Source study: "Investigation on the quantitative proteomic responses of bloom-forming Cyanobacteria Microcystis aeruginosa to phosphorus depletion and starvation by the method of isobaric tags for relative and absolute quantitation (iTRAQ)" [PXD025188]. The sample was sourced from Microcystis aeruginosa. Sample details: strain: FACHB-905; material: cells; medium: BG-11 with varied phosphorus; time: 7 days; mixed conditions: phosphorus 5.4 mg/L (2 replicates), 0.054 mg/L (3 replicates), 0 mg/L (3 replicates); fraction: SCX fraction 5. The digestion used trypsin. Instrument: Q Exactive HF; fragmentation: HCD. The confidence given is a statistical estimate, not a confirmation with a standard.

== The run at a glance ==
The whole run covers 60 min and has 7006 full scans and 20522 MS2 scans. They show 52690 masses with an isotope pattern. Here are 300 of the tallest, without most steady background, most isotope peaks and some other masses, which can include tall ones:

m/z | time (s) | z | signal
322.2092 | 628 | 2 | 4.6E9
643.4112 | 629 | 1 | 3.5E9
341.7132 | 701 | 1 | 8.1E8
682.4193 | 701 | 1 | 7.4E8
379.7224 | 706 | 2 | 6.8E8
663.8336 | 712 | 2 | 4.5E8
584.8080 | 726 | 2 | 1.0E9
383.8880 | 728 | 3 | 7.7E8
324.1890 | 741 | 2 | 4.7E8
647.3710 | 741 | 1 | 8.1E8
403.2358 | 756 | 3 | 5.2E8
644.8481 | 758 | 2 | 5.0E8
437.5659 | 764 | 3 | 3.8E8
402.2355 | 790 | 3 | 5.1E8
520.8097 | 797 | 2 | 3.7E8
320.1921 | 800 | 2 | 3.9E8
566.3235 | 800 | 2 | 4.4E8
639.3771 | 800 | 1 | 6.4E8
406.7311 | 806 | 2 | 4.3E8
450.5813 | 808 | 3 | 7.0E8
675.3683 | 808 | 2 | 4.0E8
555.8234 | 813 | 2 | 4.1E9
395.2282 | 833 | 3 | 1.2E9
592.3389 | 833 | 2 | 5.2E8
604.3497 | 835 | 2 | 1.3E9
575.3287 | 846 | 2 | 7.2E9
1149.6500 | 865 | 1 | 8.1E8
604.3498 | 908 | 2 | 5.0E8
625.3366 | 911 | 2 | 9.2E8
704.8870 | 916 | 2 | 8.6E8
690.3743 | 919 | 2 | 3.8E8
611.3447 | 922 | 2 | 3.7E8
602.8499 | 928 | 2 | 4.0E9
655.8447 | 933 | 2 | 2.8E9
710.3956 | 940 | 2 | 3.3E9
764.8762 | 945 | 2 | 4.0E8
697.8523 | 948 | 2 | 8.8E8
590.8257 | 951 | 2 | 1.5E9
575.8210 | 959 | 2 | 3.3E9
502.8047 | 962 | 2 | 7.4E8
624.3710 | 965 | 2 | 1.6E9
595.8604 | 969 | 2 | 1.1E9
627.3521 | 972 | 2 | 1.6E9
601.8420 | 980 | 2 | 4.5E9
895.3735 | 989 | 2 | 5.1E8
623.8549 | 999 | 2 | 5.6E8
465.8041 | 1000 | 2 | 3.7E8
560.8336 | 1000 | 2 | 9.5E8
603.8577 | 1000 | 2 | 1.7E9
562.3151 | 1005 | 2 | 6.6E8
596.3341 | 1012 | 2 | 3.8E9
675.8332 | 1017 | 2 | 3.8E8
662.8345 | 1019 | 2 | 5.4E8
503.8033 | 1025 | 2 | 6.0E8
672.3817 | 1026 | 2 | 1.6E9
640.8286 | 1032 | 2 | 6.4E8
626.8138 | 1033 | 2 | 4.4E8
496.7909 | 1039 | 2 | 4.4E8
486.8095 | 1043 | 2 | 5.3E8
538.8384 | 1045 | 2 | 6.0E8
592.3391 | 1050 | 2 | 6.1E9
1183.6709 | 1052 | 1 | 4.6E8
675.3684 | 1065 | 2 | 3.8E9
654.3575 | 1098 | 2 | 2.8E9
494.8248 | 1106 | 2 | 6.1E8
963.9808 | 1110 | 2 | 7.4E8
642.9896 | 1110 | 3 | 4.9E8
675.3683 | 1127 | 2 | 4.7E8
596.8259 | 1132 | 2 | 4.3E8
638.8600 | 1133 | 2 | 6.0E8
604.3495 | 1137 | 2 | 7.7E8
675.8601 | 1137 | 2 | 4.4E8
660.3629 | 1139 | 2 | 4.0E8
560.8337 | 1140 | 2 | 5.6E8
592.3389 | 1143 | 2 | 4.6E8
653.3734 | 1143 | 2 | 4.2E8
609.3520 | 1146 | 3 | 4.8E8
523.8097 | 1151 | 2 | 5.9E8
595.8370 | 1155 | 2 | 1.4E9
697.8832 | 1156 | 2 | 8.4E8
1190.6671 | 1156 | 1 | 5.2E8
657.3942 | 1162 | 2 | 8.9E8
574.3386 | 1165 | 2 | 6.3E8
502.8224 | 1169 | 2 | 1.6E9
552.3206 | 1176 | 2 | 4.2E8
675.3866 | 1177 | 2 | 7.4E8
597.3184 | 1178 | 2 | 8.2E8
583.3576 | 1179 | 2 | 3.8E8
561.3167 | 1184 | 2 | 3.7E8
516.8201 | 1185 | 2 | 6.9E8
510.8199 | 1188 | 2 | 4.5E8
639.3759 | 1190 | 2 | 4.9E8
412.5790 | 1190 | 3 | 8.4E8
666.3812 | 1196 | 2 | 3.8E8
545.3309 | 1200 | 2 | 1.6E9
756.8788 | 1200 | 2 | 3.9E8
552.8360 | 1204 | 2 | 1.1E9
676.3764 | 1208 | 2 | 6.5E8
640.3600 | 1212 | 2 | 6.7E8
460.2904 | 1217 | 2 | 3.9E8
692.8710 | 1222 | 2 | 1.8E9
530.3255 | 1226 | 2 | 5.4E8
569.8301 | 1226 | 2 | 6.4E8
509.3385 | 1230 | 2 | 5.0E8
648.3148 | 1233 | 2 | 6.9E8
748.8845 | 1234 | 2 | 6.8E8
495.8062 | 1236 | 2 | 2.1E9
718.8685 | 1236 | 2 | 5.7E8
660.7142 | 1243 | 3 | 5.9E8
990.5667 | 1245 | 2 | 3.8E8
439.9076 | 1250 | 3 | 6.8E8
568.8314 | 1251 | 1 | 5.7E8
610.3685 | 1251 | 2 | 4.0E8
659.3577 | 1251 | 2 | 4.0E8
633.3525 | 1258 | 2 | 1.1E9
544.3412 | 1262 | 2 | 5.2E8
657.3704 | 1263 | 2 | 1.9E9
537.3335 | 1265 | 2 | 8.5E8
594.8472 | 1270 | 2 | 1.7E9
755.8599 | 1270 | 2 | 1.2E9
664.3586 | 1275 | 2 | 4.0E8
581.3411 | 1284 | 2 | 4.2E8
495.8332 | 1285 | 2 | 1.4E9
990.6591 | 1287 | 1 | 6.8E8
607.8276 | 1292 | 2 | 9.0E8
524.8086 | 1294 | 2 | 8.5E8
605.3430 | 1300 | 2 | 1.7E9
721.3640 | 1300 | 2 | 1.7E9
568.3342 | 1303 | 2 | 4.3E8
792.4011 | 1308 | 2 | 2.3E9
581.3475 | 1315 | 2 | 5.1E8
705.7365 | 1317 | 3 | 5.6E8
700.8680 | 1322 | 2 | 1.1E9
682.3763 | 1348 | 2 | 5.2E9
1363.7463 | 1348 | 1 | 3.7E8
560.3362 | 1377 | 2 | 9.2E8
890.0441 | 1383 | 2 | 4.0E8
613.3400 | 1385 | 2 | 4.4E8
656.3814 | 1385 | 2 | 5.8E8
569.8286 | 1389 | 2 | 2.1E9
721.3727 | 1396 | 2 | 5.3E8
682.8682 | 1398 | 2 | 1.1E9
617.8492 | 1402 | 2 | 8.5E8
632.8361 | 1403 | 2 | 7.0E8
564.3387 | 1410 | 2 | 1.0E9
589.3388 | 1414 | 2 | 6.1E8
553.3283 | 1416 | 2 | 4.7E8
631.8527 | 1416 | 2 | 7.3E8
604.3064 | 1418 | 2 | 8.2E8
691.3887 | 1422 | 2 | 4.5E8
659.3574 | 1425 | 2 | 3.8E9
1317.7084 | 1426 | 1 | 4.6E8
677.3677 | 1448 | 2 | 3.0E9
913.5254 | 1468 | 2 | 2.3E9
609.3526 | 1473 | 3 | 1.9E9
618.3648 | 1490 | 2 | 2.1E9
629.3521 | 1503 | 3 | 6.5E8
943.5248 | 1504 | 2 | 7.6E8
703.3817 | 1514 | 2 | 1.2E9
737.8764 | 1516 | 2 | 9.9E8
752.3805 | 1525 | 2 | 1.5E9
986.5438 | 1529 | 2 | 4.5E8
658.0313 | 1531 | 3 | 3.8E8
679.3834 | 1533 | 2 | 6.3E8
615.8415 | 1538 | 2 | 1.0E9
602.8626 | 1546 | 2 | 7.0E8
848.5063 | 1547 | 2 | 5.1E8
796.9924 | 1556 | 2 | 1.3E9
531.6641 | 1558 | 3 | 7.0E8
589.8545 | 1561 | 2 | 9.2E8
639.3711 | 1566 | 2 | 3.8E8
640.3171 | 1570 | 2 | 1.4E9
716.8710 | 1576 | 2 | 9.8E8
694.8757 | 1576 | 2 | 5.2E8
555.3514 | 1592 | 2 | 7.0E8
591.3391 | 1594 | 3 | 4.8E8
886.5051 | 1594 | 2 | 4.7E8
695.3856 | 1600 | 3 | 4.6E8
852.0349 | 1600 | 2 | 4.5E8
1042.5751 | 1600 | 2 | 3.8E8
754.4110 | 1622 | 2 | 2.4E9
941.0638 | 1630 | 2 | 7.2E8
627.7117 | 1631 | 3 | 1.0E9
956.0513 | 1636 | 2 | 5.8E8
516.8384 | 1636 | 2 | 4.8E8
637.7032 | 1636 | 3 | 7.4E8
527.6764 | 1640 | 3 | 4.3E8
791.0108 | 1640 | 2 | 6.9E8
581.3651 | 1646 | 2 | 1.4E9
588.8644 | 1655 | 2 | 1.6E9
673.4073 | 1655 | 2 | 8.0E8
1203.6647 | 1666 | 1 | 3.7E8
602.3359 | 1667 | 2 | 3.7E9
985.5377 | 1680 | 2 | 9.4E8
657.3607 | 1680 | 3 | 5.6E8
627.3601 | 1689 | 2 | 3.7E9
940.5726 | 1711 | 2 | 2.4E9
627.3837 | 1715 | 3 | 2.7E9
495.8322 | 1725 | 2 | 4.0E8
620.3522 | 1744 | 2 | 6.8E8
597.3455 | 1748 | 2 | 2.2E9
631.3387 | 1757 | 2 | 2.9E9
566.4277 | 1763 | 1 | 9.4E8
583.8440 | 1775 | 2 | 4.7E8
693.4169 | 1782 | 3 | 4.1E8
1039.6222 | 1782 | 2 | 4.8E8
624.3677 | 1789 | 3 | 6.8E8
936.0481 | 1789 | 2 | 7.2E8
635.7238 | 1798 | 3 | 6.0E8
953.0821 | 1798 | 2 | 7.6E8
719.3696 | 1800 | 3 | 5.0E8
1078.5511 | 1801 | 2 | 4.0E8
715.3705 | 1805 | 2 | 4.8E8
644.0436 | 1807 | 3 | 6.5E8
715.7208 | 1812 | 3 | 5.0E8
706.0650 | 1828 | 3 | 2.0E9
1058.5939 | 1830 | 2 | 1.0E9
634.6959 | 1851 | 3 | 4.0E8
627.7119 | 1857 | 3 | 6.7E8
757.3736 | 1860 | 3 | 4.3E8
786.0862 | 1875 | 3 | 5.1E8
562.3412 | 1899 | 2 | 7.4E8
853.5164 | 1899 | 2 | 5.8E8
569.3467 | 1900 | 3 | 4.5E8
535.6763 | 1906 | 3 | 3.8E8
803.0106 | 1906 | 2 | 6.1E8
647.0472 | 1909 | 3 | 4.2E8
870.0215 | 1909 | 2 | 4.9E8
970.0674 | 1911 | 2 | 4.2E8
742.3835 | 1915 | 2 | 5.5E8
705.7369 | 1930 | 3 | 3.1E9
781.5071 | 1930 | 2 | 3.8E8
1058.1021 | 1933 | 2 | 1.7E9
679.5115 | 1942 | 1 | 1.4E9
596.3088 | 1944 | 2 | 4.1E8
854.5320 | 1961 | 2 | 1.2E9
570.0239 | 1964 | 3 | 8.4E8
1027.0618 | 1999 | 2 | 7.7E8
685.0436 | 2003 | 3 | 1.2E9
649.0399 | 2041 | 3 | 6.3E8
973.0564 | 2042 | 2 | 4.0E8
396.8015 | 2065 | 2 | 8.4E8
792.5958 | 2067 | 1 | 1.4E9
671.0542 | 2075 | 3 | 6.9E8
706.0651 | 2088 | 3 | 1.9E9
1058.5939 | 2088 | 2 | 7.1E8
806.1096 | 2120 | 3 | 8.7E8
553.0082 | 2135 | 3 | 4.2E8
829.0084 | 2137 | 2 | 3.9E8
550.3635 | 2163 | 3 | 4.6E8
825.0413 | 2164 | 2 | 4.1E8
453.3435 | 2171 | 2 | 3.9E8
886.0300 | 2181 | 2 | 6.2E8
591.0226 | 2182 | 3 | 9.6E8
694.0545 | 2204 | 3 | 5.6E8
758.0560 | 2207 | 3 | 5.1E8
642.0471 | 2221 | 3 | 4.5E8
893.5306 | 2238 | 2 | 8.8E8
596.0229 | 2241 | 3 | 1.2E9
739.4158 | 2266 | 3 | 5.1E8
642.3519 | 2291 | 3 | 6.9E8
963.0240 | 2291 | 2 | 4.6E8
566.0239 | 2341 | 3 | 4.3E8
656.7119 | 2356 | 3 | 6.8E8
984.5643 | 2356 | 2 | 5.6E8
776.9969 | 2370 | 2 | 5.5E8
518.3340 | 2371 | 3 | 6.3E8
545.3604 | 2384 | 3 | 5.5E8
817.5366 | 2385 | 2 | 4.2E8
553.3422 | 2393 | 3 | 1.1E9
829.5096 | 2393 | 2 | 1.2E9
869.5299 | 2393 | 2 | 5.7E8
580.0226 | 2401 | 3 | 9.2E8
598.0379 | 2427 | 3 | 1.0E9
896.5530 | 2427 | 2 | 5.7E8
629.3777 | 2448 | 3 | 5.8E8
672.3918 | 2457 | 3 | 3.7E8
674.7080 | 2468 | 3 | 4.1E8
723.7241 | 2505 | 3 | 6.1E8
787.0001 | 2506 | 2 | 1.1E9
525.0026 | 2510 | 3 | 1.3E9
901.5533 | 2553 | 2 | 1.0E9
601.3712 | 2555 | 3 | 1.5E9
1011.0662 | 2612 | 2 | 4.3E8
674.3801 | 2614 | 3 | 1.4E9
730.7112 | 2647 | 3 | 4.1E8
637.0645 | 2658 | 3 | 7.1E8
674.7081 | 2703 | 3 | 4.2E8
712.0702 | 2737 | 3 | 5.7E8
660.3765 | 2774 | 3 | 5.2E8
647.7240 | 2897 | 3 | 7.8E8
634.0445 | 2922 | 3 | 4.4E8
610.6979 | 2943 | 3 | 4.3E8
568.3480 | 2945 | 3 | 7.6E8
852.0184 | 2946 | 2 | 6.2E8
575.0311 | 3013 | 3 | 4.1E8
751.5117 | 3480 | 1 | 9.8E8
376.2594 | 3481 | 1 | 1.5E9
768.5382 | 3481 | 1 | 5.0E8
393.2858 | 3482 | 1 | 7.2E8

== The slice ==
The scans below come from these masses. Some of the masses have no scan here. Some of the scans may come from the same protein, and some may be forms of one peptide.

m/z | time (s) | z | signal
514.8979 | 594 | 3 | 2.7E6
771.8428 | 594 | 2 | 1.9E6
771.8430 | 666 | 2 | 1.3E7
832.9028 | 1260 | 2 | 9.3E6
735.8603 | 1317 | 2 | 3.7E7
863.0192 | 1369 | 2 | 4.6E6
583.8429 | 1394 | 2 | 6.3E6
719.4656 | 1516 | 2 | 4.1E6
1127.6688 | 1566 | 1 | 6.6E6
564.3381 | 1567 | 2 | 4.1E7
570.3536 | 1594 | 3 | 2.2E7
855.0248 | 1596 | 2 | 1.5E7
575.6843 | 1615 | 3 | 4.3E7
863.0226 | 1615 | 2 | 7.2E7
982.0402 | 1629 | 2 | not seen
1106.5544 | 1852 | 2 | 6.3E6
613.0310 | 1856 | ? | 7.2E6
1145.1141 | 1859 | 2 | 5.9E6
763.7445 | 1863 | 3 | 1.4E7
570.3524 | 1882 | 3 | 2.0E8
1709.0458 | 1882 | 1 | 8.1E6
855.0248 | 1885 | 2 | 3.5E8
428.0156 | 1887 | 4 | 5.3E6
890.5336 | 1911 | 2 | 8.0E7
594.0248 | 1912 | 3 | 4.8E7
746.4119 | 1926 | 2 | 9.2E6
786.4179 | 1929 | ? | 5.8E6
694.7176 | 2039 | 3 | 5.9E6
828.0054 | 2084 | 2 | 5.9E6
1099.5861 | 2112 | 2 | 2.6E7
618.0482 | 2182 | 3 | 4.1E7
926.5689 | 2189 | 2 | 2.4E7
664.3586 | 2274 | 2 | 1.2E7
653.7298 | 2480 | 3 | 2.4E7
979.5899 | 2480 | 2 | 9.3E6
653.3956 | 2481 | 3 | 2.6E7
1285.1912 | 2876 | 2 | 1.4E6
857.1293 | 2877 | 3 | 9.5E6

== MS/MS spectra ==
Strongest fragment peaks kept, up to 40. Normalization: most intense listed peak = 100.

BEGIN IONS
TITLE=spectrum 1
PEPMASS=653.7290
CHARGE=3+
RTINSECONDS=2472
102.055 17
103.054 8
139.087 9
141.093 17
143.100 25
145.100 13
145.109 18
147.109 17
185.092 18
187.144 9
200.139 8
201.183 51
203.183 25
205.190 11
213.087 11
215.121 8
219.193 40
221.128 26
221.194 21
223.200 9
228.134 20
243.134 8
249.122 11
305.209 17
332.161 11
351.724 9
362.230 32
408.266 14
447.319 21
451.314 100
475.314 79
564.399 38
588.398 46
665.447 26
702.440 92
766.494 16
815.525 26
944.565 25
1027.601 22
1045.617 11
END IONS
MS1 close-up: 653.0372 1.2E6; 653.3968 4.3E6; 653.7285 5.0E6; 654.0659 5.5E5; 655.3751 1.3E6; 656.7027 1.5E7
Suggested sequence: (itraq8)-GLINLETFTTLK(itraq8) isolated at M+1
ID confidence: 99%
Explained peaks:
mz,ion
102.055,imm(E)
200.139,int(IN-CO)
221.128,int(TF-CO)
228.134,int(IN)
243.134,int(LE)
249.122,int(TF)
305.209,whole tag
362.230,b1
447.319,a2
451.314,y1
475.314,b2
564.399,y2
588.398,b3
665.447,y3
702.440,b4
766.494,y4
815.525,b5
944.565,b6
1027.601,b7-H2O
1045.617,b7

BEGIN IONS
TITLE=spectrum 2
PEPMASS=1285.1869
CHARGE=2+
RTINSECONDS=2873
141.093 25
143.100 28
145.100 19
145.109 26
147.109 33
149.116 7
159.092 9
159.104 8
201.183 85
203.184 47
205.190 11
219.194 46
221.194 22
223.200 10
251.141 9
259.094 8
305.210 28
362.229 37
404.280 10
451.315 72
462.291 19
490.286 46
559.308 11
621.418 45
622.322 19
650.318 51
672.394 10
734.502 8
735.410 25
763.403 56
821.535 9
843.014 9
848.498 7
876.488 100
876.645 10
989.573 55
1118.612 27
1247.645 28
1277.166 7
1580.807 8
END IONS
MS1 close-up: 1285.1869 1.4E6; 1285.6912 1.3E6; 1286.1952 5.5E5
Suggested sequence: (itraq8)-GQC(cam)LLIEEWADESLGLK(itraq8)
ID confidence: 99%
Explained peaks:
mz,ion
159.092,imm(W)
305.210,whole tag
362.229,b1
451.315,y1
462.291,a2
490.286,b2
621.418,y3
622.322,a3
650.318,b3
734.502,y4
735.410,a4
763.403,b4
821.535,y5
876.488,b5
989.573,b6
1118.612,b7
1247.645,b8
1580.807,y11

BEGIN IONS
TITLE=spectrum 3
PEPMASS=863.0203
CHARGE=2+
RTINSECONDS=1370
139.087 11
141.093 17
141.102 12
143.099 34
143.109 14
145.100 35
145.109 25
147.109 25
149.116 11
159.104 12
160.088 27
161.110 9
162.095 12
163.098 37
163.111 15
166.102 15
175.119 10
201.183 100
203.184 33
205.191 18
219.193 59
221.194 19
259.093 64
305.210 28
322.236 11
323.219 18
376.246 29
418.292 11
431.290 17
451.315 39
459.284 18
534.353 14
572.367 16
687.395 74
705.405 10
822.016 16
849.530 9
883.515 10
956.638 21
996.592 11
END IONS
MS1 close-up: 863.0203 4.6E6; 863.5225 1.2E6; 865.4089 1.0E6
Suggested sequence: (itraq8)-TAIDPVIIM(ox)K(itraq8)
ID confidence: 55%
Explained peaks:
mz,ion
305.210,whole tag
451.315,y1
459.284,b2-H2O
534.353,y2-CH4SO
572.367,b3-H2O
687.395,b4-H2O
705.405,b4
883.515,b6-H2O
956.638,y6-CH4SO
996.592,b7-H2O

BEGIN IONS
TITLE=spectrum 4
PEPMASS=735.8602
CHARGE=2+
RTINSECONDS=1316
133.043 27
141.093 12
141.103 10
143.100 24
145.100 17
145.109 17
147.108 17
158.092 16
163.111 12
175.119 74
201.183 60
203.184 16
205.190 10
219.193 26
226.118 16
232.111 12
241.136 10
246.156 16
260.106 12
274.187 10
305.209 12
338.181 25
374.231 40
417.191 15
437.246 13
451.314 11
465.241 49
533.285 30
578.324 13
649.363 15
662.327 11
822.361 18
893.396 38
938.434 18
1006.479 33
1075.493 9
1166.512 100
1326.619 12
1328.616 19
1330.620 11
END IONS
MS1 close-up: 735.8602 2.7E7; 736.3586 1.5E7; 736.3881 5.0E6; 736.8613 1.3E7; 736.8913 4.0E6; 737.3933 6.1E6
Suggested sequence: (itraq8)-C(cam)IAC(cam)EVC(cam)VR
ID confidence: 99%
Explained peaks:
mz,ion
133.043,imm(C(cam))
158.092,y1-NH3
175.119,y1
274.187,y2
417.191,y3-NH3
437.246,a1
465.241,b1
533.285,y4
578.324,b2
649.363,b3
662.327,y5
822.361,y6
893.396,y7
938.434,b5
1006.479,y8

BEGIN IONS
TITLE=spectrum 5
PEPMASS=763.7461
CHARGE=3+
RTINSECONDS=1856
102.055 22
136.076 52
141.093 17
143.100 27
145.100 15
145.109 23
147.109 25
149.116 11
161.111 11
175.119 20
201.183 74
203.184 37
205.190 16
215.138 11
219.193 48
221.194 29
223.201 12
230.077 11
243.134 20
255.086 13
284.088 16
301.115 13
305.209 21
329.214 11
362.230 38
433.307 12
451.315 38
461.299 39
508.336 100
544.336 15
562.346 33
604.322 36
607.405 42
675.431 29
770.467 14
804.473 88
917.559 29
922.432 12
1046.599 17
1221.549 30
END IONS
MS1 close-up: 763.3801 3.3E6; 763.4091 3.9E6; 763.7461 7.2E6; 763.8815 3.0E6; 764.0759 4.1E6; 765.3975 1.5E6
Suggested sequence: (itraq8)-GVTLELEGDANDYVGK(itraq8) isolated at M+1
ID confidence: 98%
Explained peaks:
mz,ion
102.055,imm(E)
136.076,imm(Y)
215.138,int(TL)
230.077,int(ND)
243.134,int(LE)
301.115,int(DAN)
305.209,whole tag
362.230,b1
433.307,a2
451.315,y1
461.299,b2
508.336,y2
544.336,b3-H2O
562.346,b3
607.405,y3
675.431,b4
770.467,y4
804.473,b5
917.559,b6
1046.599,b7

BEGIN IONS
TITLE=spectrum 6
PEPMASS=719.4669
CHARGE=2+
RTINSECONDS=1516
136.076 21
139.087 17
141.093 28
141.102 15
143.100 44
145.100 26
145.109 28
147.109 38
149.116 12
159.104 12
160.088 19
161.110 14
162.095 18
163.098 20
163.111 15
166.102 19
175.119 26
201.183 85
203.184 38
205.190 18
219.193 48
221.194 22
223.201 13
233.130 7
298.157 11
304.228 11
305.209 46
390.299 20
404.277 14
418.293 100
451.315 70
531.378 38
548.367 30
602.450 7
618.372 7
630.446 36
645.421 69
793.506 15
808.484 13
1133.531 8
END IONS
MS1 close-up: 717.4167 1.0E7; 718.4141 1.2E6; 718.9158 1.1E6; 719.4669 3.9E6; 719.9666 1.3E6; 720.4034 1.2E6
Suggested sequence: (itraq8)-IIVYPPK(itraq8)
ID confidence: 99%
Explained peaks:
mz,ion
136.076,imm(Y)
305.209,whole tag
390.299,a1
418.293,b1
451.315,y1
531.378,b2
548.367,y2
602.450,a3
630.446,b3
645.421,y3
793.506,b4
808.484,y4

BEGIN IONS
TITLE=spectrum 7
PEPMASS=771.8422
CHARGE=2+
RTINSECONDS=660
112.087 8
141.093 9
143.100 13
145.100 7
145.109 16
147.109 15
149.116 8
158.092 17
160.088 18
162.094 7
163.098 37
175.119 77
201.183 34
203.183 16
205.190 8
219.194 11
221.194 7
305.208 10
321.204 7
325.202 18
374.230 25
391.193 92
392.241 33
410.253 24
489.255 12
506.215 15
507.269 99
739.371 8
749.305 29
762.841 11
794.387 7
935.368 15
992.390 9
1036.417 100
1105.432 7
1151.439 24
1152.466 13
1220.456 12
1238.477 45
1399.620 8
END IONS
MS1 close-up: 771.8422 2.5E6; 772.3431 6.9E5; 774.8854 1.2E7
Suggested sequence: (itraq8)-SN(deam)TGEGGEDSER
ID confidence: 99%
Explained peaks:
mz,ion
112.087,imm(R-NH3)
158.092,y1-NH3
175.119,y1
391.193,y3
392.241,b1
489.255,b2-H2O
506.215,y4
507.269,b2
749.305,y7
762.841,precursor-H2O++
794.387,b5
935.368,y9
1036.417,y10
1151.439,y11

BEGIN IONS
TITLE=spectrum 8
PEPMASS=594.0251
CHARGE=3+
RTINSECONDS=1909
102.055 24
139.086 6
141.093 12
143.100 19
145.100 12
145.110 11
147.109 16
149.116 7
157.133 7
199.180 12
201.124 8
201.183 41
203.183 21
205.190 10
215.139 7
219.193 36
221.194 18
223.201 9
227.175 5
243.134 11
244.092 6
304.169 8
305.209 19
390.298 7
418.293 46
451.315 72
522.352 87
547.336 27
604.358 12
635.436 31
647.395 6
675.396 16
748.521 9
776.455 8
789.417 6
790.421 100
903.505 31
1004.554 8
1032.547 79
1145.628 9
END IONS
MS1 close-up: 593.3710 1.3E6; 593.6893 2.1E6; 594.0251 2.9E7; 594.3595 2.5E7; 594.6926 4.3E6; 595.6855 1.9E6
Suggested sequence: (itraq8)-IEGADLEIIAK(itraq8)
ID confidence: 99%
Explained peaks:
mz,ion
102.055,imm(E)
199.180,int(II-CO)
215.139,int(LE-CO)
227.175,int(II)
243.134,int(LE)
244.092,int(GAD)
305.209,whole tag
390.298,a1
418.293,b1
451.315,y1
522.352,y2
547.336,b2
604.358,b3
635.436,y3
675.396,b4
748.521,y4
790.421,b5
903.505,b6
1004.554,a7
1032.547,b7
1145.628,b8

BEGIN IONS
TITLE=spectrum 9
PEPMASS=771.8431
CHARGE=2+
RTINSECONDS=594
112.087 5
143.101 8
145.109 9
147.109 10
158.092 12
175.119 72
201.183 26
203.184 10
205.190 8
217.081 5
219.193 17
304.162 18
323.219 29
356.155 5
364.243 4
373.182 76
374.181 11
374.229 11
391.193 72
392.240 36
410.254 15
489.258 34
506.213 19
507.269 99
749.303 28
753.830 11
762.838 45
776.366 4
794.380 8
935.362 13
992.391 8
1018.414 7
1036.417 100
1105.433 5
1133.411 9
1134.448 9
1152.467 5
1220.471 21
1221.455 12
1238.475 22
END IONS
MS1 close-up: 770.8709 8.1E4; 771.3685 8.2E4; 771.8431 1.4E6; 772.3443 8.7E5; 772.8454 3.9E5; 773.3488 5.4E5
The same precursor as scan 7. The peaks in common include that scan's b2, b5, y1, y3, y4, y7, y9 and y10.
Suggested sequence: (itraq8)-SN(deam)TGEGGEDSER
ID confidence: 99%
Explained peaks:
mz,ion
112.087,imm(R-NH3)
158.092,y1-NH3
175.119,y1
217.081,int(N(deam)T)
304.162,y2
364.243,a1
373.182,y3-H2O
391.193,y3
392.240,b1
489.258,b2-H2O
506.213,y4
507.269,b2
749.303,y7
762.838,precursor-H2O++
776.366,b5-H2O
794.380,b5
935.362,y9
1018.414,y10-H2O
1036.417,y10

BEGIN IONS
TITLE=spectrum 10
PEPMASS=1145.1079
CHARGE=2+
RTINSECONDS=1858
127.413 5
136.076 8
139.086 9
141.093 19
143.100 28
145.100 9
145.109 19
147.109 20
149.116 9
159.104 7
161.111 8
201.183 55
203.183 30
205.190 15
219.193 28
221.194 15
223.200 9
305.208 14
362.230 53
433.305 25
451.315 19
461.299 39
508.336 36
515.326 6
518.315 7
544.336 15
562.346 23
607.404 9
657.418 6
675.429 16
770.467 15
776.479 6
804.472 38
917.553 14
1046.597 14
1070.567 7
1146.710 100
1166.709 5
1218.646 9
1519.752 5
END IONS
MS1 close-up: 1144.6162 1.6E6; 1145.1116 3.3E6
Suggested sequence: (itraq8)-GVTLELEGDANDYVGK(itraq8) isolated at M+1
ID confidence: 90%
Runners-up: (itraq8)-GVTLELEGDAN(deam)DYVGK(itraq8) (confidence 5%)
The 1 Da shift has two readings: isotope or deamidation.
Explained peaks (first sequence):
mz,ion
136.076,imm(Y)
305.208,whole tag
362.230,b1
433.305,a2
451.315,y1
461.299,b2
508.336,y2
544.336,b3-H2O
562.346,b3
607.404,y3
657.418,b4-H2O
675.429,b4
770.467,y4
776.479,a5
804.472,b5
917.553,b6
1046.597,b7
1070.567,y7
1218.646,b9

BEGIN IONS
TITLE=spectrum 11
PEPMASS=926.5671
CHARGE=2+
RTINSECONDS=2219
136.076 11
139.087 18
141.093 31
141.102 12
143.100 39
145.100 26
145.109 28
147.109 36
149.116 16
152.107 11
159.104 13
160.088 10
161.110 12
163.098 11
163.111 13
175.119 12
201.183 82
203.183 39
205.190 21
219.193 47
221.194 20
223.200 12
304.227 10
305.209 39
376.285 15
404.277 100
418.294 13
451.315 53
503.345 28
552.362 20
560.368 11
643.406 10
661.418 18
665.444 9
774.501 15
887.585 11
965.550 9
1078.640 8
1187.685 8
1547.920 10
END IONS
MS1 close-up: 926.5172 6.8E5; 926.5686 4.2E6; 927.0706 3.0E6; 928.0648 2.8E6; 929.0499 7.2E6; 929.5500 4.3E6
Suggested sequence: (itraq8)-VVGTILGNEITK(itraq8)
ID confidence: 99%
Explained peaks:
mz,ion
305.209,whole tag
376.285,a1
404.277,b1
451.315,y1
503.345,b2
552.362,y2
560.368,b3
643.406,b4-H2O
661.418,b4
665.444,y3
774.501,b5
887.585,b6
965.550,y6
1078.640,y7
1187.685,b9

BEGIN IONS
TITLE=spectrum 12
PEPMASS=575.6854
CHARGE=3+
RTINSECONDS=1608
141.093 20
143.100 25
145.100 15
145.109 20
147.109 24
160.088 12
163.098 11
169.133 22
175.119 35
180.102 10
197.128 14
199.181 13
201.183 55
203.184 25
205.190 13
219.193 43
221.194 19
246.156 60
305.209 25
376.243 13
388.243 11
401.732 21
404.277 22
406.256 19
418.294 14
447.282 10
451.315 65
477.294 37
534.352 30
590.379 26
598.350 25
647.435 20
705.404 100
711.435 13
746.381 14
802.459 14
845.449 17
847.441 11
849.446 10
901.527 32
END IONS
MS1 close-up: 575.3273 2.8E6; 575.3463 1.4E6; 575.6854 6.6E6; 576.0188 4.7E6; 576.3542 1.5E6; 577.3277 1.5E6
Suggested sequence: (itraq8)-TAIDPVIIM(ox)K(itraq8)
ID confidence: 99%
Explained peaks:
mz,ion
305.209,whole tag
406.256,b1
451.315,y1
477.294,b2
534.352,y2-CH4SO
590.379,b3
598.350,y2
647.435,y3-CH4SO
705.404,b4
711.435,y3
802.459,b5
901.527,b6

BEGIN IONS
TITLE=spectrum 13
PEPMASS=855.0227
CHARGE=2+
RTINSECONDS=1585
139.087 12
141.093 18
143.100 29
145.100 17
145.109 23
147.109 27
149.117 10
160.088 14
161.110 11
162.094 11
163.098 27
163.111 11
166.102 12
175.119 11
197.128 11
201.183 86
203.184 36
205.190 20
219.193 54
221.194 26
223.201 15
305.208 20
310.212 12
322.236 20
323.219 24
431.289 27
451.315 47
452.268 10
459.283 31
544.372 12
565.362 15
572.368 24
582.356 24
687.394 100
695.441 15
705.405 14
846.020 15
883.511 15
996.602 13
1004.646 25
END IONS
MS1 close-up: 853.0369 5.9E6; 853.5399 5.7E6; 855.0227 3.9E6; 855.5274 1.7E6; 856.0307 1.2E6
Compared with scan 12, the neutral mass is about 16.00 Da lighter. Recurring here: scan 12's b4 and y1. Moved by the same mass: scan 12's y2 to 582.356, y3 to 695.441.
Suggested sequence: (itraq8)-TAIDPVIIMK(itraq8)
ID confidence: 90%
Explained peaks:
mz,ion
310.212,int(PVI)
451.315,y1
459.283,b2-H2O
572.368,b3-H2O
582.356,y2
687.394,b4-H2O
695.441,y3
705.405,b4
846.020,precursor-H2O++
883.511,b6-H2O
996.602,b7-H2O
1004.646,y6

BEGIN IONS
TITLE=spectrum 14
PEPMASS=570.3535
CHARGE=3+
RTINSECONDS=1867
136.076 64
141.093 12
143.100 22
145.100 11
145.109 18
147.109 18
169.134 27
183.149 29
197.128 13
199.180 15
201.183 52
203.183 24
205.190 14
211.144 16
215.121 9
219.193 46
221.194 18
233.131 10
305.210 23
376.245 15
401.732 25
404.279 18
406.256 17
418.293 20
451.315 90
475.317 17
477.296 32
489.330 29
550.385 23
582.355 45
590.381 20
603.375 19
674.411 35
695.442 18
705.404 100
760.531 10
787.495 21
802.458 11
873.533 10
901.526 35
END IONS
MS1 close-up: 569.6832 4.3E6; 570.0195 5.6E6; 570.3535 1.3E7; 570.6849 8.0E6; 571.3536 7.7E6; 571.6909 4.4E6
Same neutral mass as scan 13, in a different charge state, but 5 min later. Recurring here: that scan's b4, y1, y2 and y3.
Suggested sequence: (itraq8)-TAIDPVIIMK(itraq8)
ID confidence: 99%
Explained peaks:
mz,ion
305.210,whole tag
406.256,b1
451.315,y1
477.296,b2
582.355,y2
590.381,b3
695.442,y3
705.404,b4
802.458,b5
873.533,a6
901.526,b6

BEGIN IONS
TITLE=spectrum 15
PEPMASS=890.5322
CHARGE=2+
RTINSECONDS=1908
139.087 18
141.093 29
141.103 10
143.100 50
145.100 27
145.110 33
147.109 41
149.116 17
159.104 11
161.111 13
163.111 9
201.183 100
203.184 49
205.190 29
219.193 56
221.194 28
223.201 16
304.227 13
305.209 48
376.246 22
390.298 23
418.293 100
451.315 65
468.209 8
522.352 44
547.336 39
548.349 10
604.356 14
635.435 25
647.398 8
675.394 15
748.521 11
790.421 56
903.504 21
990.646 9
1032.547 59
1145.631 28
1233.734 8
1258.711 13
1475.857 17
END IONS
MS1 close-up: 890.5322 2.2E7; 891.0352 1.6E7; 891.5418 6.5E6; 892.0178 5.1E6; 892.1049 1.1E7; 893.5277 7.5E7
Same neutral mass as scan 8, at another charge and at about the same time. Shared peaks include that scan's b5, b6, b7, b8, y1, y2, y3 and y4.
Suggested sequence: (itraq8)-IEGADLEIIAK(itraq8)
ID confidence: 99%
Explained peaks:
mz,ion
305.209,whole tag
390.298,a1
418.293,b1
451.315,y1
522.352,y2
547.336,b2
604.356,b3
635.435,y3
647.398,a4
675.394,b4
748.521,y4
790.421,b5
903.504,b6
990.646,y6
1032.547,b7
1145.631,b8
1233.734,y9
1258.711,b9

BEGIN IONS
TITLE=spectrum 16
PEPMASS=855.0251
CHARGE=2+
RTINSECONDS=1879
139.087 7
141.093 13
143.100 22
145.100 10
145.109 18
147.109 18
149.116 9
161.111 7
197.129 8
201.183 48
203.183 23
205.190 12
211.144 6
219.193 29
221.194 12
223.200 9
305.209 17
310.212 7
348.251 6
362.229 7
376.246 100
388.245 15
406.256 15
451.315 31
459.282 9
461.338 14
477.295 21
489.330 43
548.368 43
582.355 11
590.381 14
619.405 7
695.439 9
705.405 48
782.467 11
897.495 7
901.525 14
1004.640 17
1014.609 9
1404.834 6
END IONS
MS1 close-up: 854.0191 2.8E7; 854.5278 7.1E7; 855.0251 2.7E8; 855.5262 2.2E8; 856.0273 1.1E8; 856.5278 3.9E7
Same neutral mass as scan 14, at another charge and at about the same time. Shared peaks include that scan's b1, b2, b3, b4, b6, y1, y2 and y3.
Suggested sequence: (itraq8)-TAIDPVIIMK(itraq8)
ID confidence: 99%
Explained peaks:
mz,ion
305.209,whole tag
310.212,int(PVI)
406.256,b1
451.315,y1
459.282,b2-H2O
477.295,b2
582.355,y2
590.381,b3
695.439,y3
705.405,b4
901.525,b6
1004.640,y6
1014.609,b7

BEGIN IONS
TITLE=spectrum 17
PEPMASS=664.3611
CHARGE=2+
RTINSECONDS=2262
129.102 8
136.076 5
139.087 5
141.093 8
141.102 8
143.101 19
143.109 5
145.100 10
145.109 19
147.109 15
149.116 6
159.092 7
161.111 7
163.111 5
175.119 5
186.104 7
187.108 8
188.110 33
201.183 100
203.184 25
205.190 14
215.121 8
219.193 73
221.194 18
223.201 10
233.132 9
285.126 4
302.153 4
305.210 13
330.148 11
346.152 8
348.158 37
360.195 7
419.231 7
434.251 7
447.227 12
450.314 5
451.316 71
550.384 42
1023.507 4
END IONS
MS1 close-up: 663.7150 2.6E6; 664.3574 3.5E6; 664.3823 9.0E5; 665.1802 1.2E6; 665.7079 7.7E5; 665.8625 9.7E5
Suggested sequence: (itraq8)-EIWFLC(cam)R
ID confidence: 50%
Explained peaks:
mz,ion
159.092,imm(W)
175.119,y1
305.210,whole tag
434.251,b1

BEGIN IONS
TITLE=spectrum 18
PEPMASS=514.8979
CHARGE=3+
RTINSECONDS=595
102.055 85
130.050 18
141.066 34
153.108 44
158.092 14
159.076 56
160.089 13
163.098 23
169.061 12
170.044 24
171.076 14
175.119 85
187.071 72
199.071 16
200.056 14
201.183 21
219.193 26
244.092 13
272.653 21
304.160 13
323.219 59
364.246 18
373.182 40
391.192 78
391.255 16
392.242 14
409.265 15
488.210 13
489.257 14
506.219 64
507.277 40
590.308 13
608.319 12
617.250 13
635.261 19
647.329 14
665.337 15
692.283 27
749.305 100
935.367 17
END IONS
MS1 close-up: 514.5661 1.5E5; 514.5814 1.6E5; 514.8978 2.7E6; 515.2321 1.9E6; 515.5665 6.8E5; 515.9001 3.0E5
Same neutral mass as scan 9, in a different charge state and at about the same time. Shared peaks include scan 9's b1, b2, y1, y2, y3, y4, y7 and y9.
Suggested sequence: (itraq8)-SN(deam)TGEGGEDSER
ID confidence: 99%
Explained peaks:
mz,ion
102.055,imm(E)
141.066,int(TG-H2O)
158.092,y1-NH3
159.076,int(TG)
169.061,int(GE-H2O)
175.119,y1
187.071,int(GE)
244.092,int(GEG)
304.160,y2
364.246,a1
373.182,y3-H2O
391.192,y3
392.242,b1
488.210,y4-H2O
489.257,b2-H2O
506.219,y4
507.277,b2
590.308,b3-H2O
608.319,b3
617.250,y5-H2O
635.261,y5
647.329,b4-H2O
665.337,b4
692.283,y6
749.305,y7
935.367,y9

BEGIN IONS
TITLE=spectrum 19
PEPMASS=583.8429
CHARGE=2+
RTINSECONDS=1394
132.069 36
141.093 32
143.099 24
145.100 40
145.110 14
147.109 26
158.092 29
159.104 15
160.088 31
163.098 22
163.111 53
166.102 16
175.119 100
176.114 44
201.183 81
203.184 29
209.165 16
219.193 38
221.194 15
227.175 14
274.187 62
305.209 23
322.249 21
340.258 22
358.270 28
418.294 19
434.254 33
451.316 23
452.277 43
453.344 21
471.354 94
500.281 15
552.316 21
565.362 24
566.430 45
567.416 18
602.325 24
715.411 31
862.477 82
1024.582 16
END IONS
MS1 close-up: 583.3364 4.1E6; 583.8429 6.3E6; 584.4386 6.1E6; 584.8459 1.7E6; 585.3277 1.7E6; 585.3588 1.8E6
Suggested sequence: (itraq8)-FIAQEVR
ID confidence: 95%
Explained peaks:
mz,ion
158.092,y1-NH3
175.119,y1
274.187,y2
452.277,b1
565.362,b2
602.325,y5
715.411,y6

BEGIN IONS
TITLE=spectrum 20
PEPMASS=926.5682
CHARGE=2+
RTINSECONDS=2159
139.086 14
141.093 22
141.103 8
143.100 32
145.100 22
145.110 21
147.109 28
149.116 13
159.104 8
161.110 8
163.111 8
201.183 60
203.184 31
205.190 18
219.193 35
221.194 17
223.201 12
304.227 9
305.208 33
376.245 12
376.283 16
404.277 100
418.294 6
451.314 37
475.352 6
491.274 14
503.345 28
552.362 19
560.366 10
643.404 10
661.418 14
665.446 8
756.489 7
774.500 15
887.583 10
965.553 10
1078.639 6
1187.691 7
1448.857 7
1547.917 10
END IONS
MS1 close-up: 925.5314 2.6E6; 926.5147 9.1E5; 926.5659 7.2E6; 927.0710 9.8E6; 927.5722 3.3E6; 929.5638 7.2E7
Same precursor as scan 11. Shared peaks include that scan's b5, b6, b9, y1, y2, y3, y6 and y7.
Suggested sequence: (itraq8)-VVGTILGNEITK(itraq8)
ID confidence: 99%
Explained peaks:
mz,ion
305.208,whole tag
376.283,a1
404.277,b1
451.314,y1
475.352,a2
503.345,b2
552.362,y2
560.366,b3
643.404,b4-H2O
661.418,b4
665.446,y3
756.489,b5-H2O
774.500,b5
887.583,b6
965.553,y6
1078.639,y7
1187.691,b9
1448.857,y11

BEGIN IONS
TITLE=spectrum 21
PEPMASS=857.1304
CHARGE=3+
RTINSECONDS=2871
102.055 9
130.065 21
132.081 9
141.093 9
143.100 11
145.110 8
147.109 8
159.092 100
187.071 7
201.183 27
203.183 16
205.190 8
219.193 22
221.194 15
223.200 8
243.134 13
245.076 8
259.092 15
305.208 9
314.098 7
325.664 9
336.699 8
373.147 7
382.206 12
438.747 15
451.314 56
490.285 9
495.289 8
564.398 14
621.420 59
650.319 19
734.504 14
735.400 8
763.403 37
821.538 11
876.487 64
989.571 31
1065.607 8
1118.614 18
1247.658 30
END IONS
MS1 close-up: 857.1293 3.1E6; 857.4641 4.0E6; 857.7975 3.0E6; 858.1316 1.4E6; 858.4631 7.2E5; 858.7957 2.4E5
Same neutral mass as scan 2, at another charge and at about the same time. Recurring here: that scan's b5, b6, b7, b8, y1, y3, y4 and y5.
Suggested sequence: (itraq8)-GQC(cam)LLIEEWADESLGLK(itraq8)
ID confidence: 99%
Explained peaks:
mz,ion
102.055,imm(E)
159.092,imm(W)
187.071,int(AD)
243.134,int(IE)
245.076,int(DE)
259.092,int(EE)
305.208,whole tag
373.147,int(WAD)
451.314,y1
490.285,b2
564.398,y2
621.420,y3
650.319,b3
734.504,y4
763.403,b4
821.538,y5
876.487,b5
989.571,b6
1065.607,y7
1118.614,b7
1247.658,b8

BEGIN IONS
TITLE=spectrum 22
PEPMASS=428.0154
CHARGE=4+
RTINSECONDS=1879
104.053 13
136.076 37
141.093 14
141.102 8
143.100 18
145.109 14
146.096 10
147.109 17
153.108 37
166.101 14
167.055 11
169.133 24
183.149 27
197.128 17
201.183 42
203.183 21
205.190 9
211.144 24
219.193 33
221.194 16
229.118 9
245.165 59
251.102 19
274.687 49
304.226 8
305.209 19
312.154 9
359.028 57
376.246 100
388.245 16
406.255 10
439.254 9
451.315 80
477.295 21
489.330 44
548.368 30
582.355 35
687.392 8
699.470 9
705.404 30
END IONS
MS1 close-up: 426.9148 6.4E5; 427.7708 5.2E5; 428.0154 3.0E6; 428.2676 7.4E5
Same neutral mass as scan 13, in a different charge state, but 5 min later. Recurring here: that scan's b4, y1 and y2.
Suggested sequence: (itraq8)-TAIDPVIIMK(itraq8)
ID confidence: 99%
Explained peaks:
mz,ion
104.053,imm(M)
305.209,whole tag
406.255,b1
451.315,y1
477.295,b2
582.355,y2
687.392,b4-H2O
705.404,b4

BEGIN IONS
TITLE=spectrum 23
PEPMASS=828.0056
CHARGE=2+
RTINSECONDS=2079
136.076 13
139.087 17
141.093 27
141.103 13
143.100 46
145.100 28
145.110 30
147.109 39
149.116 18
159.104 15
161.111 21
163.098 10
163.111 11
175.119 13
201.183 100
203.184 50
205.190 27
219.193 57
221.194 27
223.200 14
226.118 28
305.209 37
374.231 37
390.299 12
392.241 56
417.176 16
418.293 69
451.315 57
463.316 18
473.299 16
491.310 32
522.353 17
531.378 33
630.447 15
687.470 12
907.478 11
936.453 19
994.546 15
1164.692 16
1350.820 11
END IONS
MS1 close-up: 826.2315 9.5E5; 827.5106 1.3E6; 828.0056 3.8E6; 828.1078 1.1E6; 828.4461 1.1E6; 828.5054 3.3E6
Suggested sequence: (itraq8)-SVPGFDLLAK(itraq8)
ID confidence: 70%
Explained peaks:
mz,ion
305.209,whole tag
392.241,b1
417.176,int(PGFD)
451.315,y1
463.316,a2
473.299,b2-H2O
491.310,b2
522.353,y2
907.478,b6
1164.692,y8

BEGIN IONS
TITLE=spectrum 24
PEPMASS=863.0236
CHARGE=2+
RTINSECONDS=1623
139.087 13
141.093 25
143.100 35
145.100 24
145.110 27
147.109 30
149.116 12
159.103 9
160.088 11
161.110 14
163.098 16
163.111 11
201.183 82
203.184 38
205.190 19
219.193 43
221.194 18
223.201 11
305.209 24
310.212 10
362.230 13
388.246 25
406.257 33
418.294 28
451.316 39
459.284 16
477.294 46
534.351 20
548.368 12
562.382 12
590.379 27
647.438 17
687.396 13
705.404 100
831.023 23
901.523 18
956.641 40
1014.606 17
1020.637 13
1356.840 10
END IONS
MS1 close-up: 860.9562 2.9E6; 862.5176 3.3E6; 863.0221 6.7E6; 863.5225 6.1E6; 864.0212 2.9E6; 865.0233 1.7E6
Same neutral mass as scan 12, at another charge and at about the same time. Shared peaks include scan 12's b1, b2, b3, b4, b6 and y1.
Suggested sequence: (itraq8)-TAIDPVIIM(ox)K(itraq8)
ID confidence: 99%
Explained peaks:
mz,ion
305.209,whole tag
310.212,int(PVI)
406.257,b1
451.316,y1
459.284,b2-H2O
477.294,b2
534.351,y2-CH4SO
562.382,a3
590.379,b3
647.438,y3-CH4SO
687.396,b4-H2O
705.404,b4
831.023,precursor-CH4SO++
901.523,b6
956.641,y6-CH4SO
1014.606,b7
1020.637,y6

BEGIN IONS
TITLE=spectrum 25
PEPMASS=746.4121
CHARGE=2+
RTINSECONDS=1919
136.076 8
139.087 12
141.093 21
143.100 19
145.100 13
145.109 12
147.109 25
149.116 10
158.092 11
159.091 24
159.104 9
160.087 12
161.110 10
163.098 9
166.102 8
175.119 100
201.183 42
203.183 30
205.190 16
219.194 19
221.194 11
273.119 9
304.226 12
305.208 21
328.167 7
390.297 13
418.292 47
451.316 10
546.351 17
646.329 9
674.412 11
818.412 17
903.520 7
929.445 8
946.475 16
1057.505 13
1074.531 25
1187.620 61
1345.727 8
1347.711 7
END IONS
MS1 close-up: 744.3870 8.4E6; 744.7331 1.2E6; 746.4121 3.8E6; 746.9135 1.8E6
Suggested sequence: (itraq8)-LQQATGWLDR
ID confidence: 99%
Explained peaks:
mz,ion
158.092,y1-NH3
159.091,imm(W)
175.119,y1
273.119,y2-NH3
390.297,a1
418.292,b1
546.351,b2
646.329,y5
674.412,b3
818.412,y7
903.520,b6
929.445,y8-NH3
946.475,y8
1057.505,y9-NH3
1074.531,y9

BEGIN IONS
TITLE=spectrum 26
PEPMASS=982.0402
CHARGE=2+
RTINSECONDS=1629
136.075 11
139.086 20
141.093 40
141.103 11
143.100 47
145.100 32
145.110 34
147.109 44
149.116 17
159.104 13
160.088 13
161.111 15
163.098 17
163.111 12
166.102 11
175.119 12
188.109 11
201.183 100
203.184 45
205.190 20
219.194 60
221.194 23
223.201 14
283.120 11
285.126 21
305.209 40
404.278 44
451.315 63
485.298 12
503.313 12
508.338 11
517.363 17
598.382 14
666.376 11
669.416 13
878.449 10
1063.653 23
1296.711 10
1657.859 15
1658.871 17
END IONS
Suggested sequence: (itraq8)-PTYPDISSQAFK(itraq8) isolated at M+1
ID confidence: 99%
Explained peaks:
mz,ion
136.075,imm(Y)
305.209,whole tag
451.315,y1
485.298,b2-H2O
503.313,b2
598.382,y2
666.376,b3
669.416,y3
878.449,b5
1296.711,y9

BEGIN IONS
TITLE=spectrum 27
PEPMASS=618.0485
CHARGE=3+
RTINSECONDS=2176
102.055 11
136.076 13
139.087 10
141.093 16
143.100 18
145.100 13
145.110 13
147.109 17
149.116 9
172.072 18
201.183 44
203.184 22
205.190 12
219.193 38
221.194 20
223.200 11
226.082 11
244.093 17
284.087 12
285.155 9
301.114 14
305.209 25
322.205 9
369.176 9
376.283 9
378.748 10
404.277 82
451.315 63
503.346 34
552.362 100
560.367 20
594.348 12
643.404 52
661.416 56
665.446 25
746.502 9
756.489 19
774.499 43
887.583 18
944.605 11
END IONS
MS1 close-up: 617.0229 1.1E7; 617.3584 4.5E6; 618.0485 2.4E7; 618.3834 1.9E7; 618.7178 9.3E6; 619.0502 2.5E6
Same neutral mass as scan 20, in a different charge state and at about the same time. The peaks in common include scan 20's b2, b3, b4, b5, b6, y1, y2 and y3.
Suggested sequence: (itraq8)-VVGTILGNEITK(itraq8)
ID confidence: 99%
Explained peaks:
mz,ion
102.055,imm(E)
172.072,int(GN)
226.082,int(NE-H2O)
244.093,int(NE)
285.155,int(LGN)
301.114,int(GNE)
305.209,whole tag
376.283,a1
404.277,b1
451.315,y1
503.346,b2
552.362,y2
560.367,b3
643.404,b4-H2O
661.416,b4
665.446,y3
746.502,a5
756.489,b5-H2O
774.499,b5
887.583,b6
944.605,b7

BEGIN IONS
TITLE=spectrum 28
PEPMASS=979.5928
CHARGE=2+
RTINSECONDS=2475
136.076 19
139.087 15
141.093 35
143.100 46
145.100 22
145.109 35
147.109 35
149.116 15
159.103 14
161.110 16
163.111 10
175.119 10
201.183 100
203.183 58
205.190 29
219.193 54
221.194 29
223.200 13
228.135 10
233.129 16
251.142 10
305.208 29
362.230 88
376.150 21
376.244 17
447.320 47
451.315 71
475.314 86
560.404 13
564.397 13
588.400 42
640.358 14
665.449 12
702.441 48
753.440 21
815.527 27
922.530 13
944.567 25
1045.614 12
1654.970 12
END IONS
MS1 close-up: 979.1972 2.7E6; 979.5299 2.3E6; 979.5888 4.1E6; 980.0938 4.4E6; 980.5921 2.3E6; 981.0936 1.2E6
Suggested sequence: (itraq8)-GLINLETFTTLK(itraq8)
ID confidence: 99%
Explained peaks:
mz,ion
228.135,int(IN)
362.230,b1
447.320,a2
451.315,y1
475.314,b2
560.404,a3
564.397,y2
588.400,b3
665.449,y3
702.441,b4
815.527,b5
944.567,b6
1045.614,b7

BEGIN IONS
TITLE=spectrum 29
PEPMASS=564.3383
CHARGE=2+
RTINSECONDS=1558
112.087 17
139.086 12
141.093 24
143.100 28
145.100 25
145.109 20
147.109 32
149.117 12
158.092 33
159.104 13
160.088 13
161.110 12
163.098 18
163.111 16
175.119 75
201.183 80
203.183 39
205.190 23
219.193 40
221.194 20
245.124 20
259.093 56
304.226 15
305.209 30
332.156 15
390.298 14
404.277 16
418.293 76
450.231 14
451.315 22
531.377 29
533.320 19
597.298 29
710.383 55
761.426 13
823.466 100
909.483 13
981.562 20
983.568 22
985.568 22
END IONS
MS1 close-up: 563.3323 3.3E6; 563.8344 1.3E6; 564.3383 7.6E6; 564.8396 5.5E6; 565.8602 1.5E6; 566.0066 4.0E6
Suggested sequence: (itraq8)-LLFTSSR
ID confidence: 98%
Explained peaks:
mz,ion
112.087,imm(R-NH3)
158.092,y1-NH3
175.119,y1
245.124,y2-NH3
332.156,y3-NH3
390.298,a1
418.293,b1
450.231,y4
531.377,b2
597.298,y5
710.383,y6

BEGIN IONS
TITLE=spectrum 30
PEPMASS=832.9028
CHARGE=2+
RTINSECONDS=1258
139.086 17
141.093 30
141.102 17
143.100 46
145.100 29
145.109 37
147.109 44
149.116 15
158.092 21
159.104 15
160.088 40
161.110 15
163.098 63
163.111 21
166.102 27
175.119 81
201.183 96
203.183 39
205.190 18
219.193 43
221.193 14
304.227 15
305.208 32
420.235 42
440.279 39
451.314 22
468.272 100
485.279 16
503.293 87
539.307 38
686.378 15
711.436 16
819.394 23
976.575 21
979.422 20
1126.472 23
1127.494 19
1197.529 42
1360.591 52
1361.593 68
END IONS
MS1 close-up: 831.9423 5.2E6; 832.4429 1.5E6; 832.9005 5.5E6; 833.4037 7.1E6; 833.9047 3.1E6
Suggested sequence: (itraq8)-YAFC(cam)SGGDQTVR
ID confidence: 99%
Explained peaks:
mz,ion
158.092,y1-NH3
175.119,y1
440.279,a1
468.272,b1
485.279,y4-H2O
503.293,y4
539.307,b2
686.378,b3
819.394,y8
979.422,y9
1197.529,y11

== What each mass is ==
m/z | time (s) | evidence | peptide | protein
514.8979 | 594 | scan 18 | (itraq8)-SN(deam)TGEGGEDSER | gltB
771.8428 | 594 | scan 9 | (itraq8)-SN(deam)TGEGGEDSER | gltB
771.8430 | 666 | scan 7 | (itraq8)-SN(deam)TGEGGEDSER | gltB
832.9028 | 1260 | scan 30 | (itraq8)-YAFC(cam)SGGDQTVR | menB
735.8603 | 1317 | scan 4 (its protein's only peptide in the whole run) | (itraq8)-C(cam)IAC(cam)EVC(cam)VR | ndhI (rests on one peptide)
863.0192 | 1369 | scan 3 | (itraq8)-TAIDPVIIM(ox)K(itraq8) (uncertain) | rpiA, if the peptide is right
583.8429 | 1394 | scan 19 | (itraq8)-FIAQEVR | gltB
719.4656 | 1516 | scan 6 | (itraq8)-IIVYPPK(itraq8) | gltB
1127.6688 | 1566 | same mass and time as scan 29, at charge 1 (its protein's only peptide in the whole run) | (itraq8)-LLFTSSR | Fibrillin (B0JMU2) (rests on one peptide)
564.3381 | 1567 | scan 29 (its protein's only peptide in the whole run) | (itraq8)-LLFTSSR | Fibrillin (B0JMU2) (rests on one peptide)
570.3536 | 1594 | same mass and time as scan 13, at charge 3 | (itraq8)-TAIDPVIIMK(itraq8) | rpiA
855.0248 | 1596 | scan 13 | (itraq8)-TAIDPVIIMK(itraq8) | rpiA
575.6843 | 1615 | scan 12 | (itraq8)-TAIDPVIIM(ox)K(itraq8) | rpiA
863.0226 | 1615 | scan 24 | (itraq8)-TAIDPVIIM(ox)K(itraq8) | rpiA
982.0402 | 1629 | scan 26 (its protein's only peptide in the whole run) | (itraq8)-PTYPDISSQAFK(itraq8) isolated at M+1 | Peptidase M48 Ste24p (B0JYA5) (rests on one peptide)
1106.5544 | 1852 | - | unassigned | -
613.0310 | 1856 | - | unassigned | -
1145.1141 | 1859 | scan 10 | (itraq8)-GVTLELEGDANDYVGK(itraq8) isolated at M+1 | gltB
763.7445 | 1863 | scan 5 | (itraq8)-GVTLELEGDANDYVGK(itraq8) isolated at M+1 | gltB
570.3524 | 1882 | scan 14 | (itraq8)-TAIDPVIIMK(itraq8) | rpiA
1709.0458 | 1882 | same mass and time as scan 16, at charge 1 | (itraq8)-TAIDPVIIMK(itraq8) | rpiA
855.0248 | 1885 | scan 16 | (itraq8)-TAIDPVIIMK(itraq8) | rpiA
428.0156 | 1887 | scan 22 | (itraq8)-TAIDPVIIMK(itraq8) | rpiA
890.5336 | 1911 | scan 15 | (itraq8)-IEGADLEIIAK(itraq8) | gltB
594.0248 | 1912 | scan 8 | (itraq8)-IEGADLEIIAK(itraq8) | gltB
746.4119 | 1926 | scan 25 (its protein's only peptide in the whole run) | (itraq8)-LQQATGWLDR | Tetratricopeptide repeat protein (B0JNG2) (rests on one peptide)
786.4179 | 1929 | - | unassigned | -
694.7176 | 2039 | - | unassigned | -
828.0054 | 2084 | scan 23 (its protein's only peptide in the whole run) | (itraq8)-SVPGFDLLAK(itraq8) (uncertain) | Peptidase M48 Ste24p (B0JYA5), if the peptide is right (rests on one peptide)
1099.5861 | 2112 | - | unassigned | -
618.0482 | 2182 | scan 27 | (itraq8)-VVGTILGNEITK(itraq8) | gltB
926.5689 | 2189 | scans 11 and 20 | (itraq8)-VVGTILGNEITK(itraq8) | gltB
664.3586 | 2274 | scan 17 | (itraq8)-EIWFLC(cam)R (uncertain) | menB, if the peptide is right
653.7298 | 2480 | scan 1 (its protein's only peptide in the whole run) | (itraq8)-GLINLETFTTLK(itraq8) isolated at M+1 | proA (rests on one peptide)
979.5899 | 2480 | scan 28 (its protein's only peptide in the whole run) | (itraq8)-GLINLETFTTLK(itraq8) | proA (rests on one peptide)
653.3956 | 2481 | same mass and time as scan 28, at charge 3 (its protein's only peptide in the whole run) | (itraq8)-GLINLETFTTLK(itraq8) | proA (rests on one peptide)
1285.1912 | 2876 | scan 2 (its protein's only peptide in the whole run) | (itraq8)-GQC(cam)LLIEEWADESLGLK(itraq8) | Glutathione S-transferase (B0JV73) (rests on one peptide)
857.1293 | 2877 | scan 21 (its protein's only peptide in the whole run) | (itraq8)-GQC(cam)LLIEEWADESLGLK(itraq8) | Glutathione S-transferase (B0JV73) (rests on one peptide)

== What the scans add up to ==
- Scans 5, 6, 7, 8, 9, 10, 11, 15, 18, 19, 20 and 27: 6 peptides of NADH-dependent glutamate synthase large subunit (gltB, B0JQB9). These scans cover residues 764-774, 904-915, 1164-1170, 1267-1278, 1308-1323 and 1330-1336 of its 1524 residues.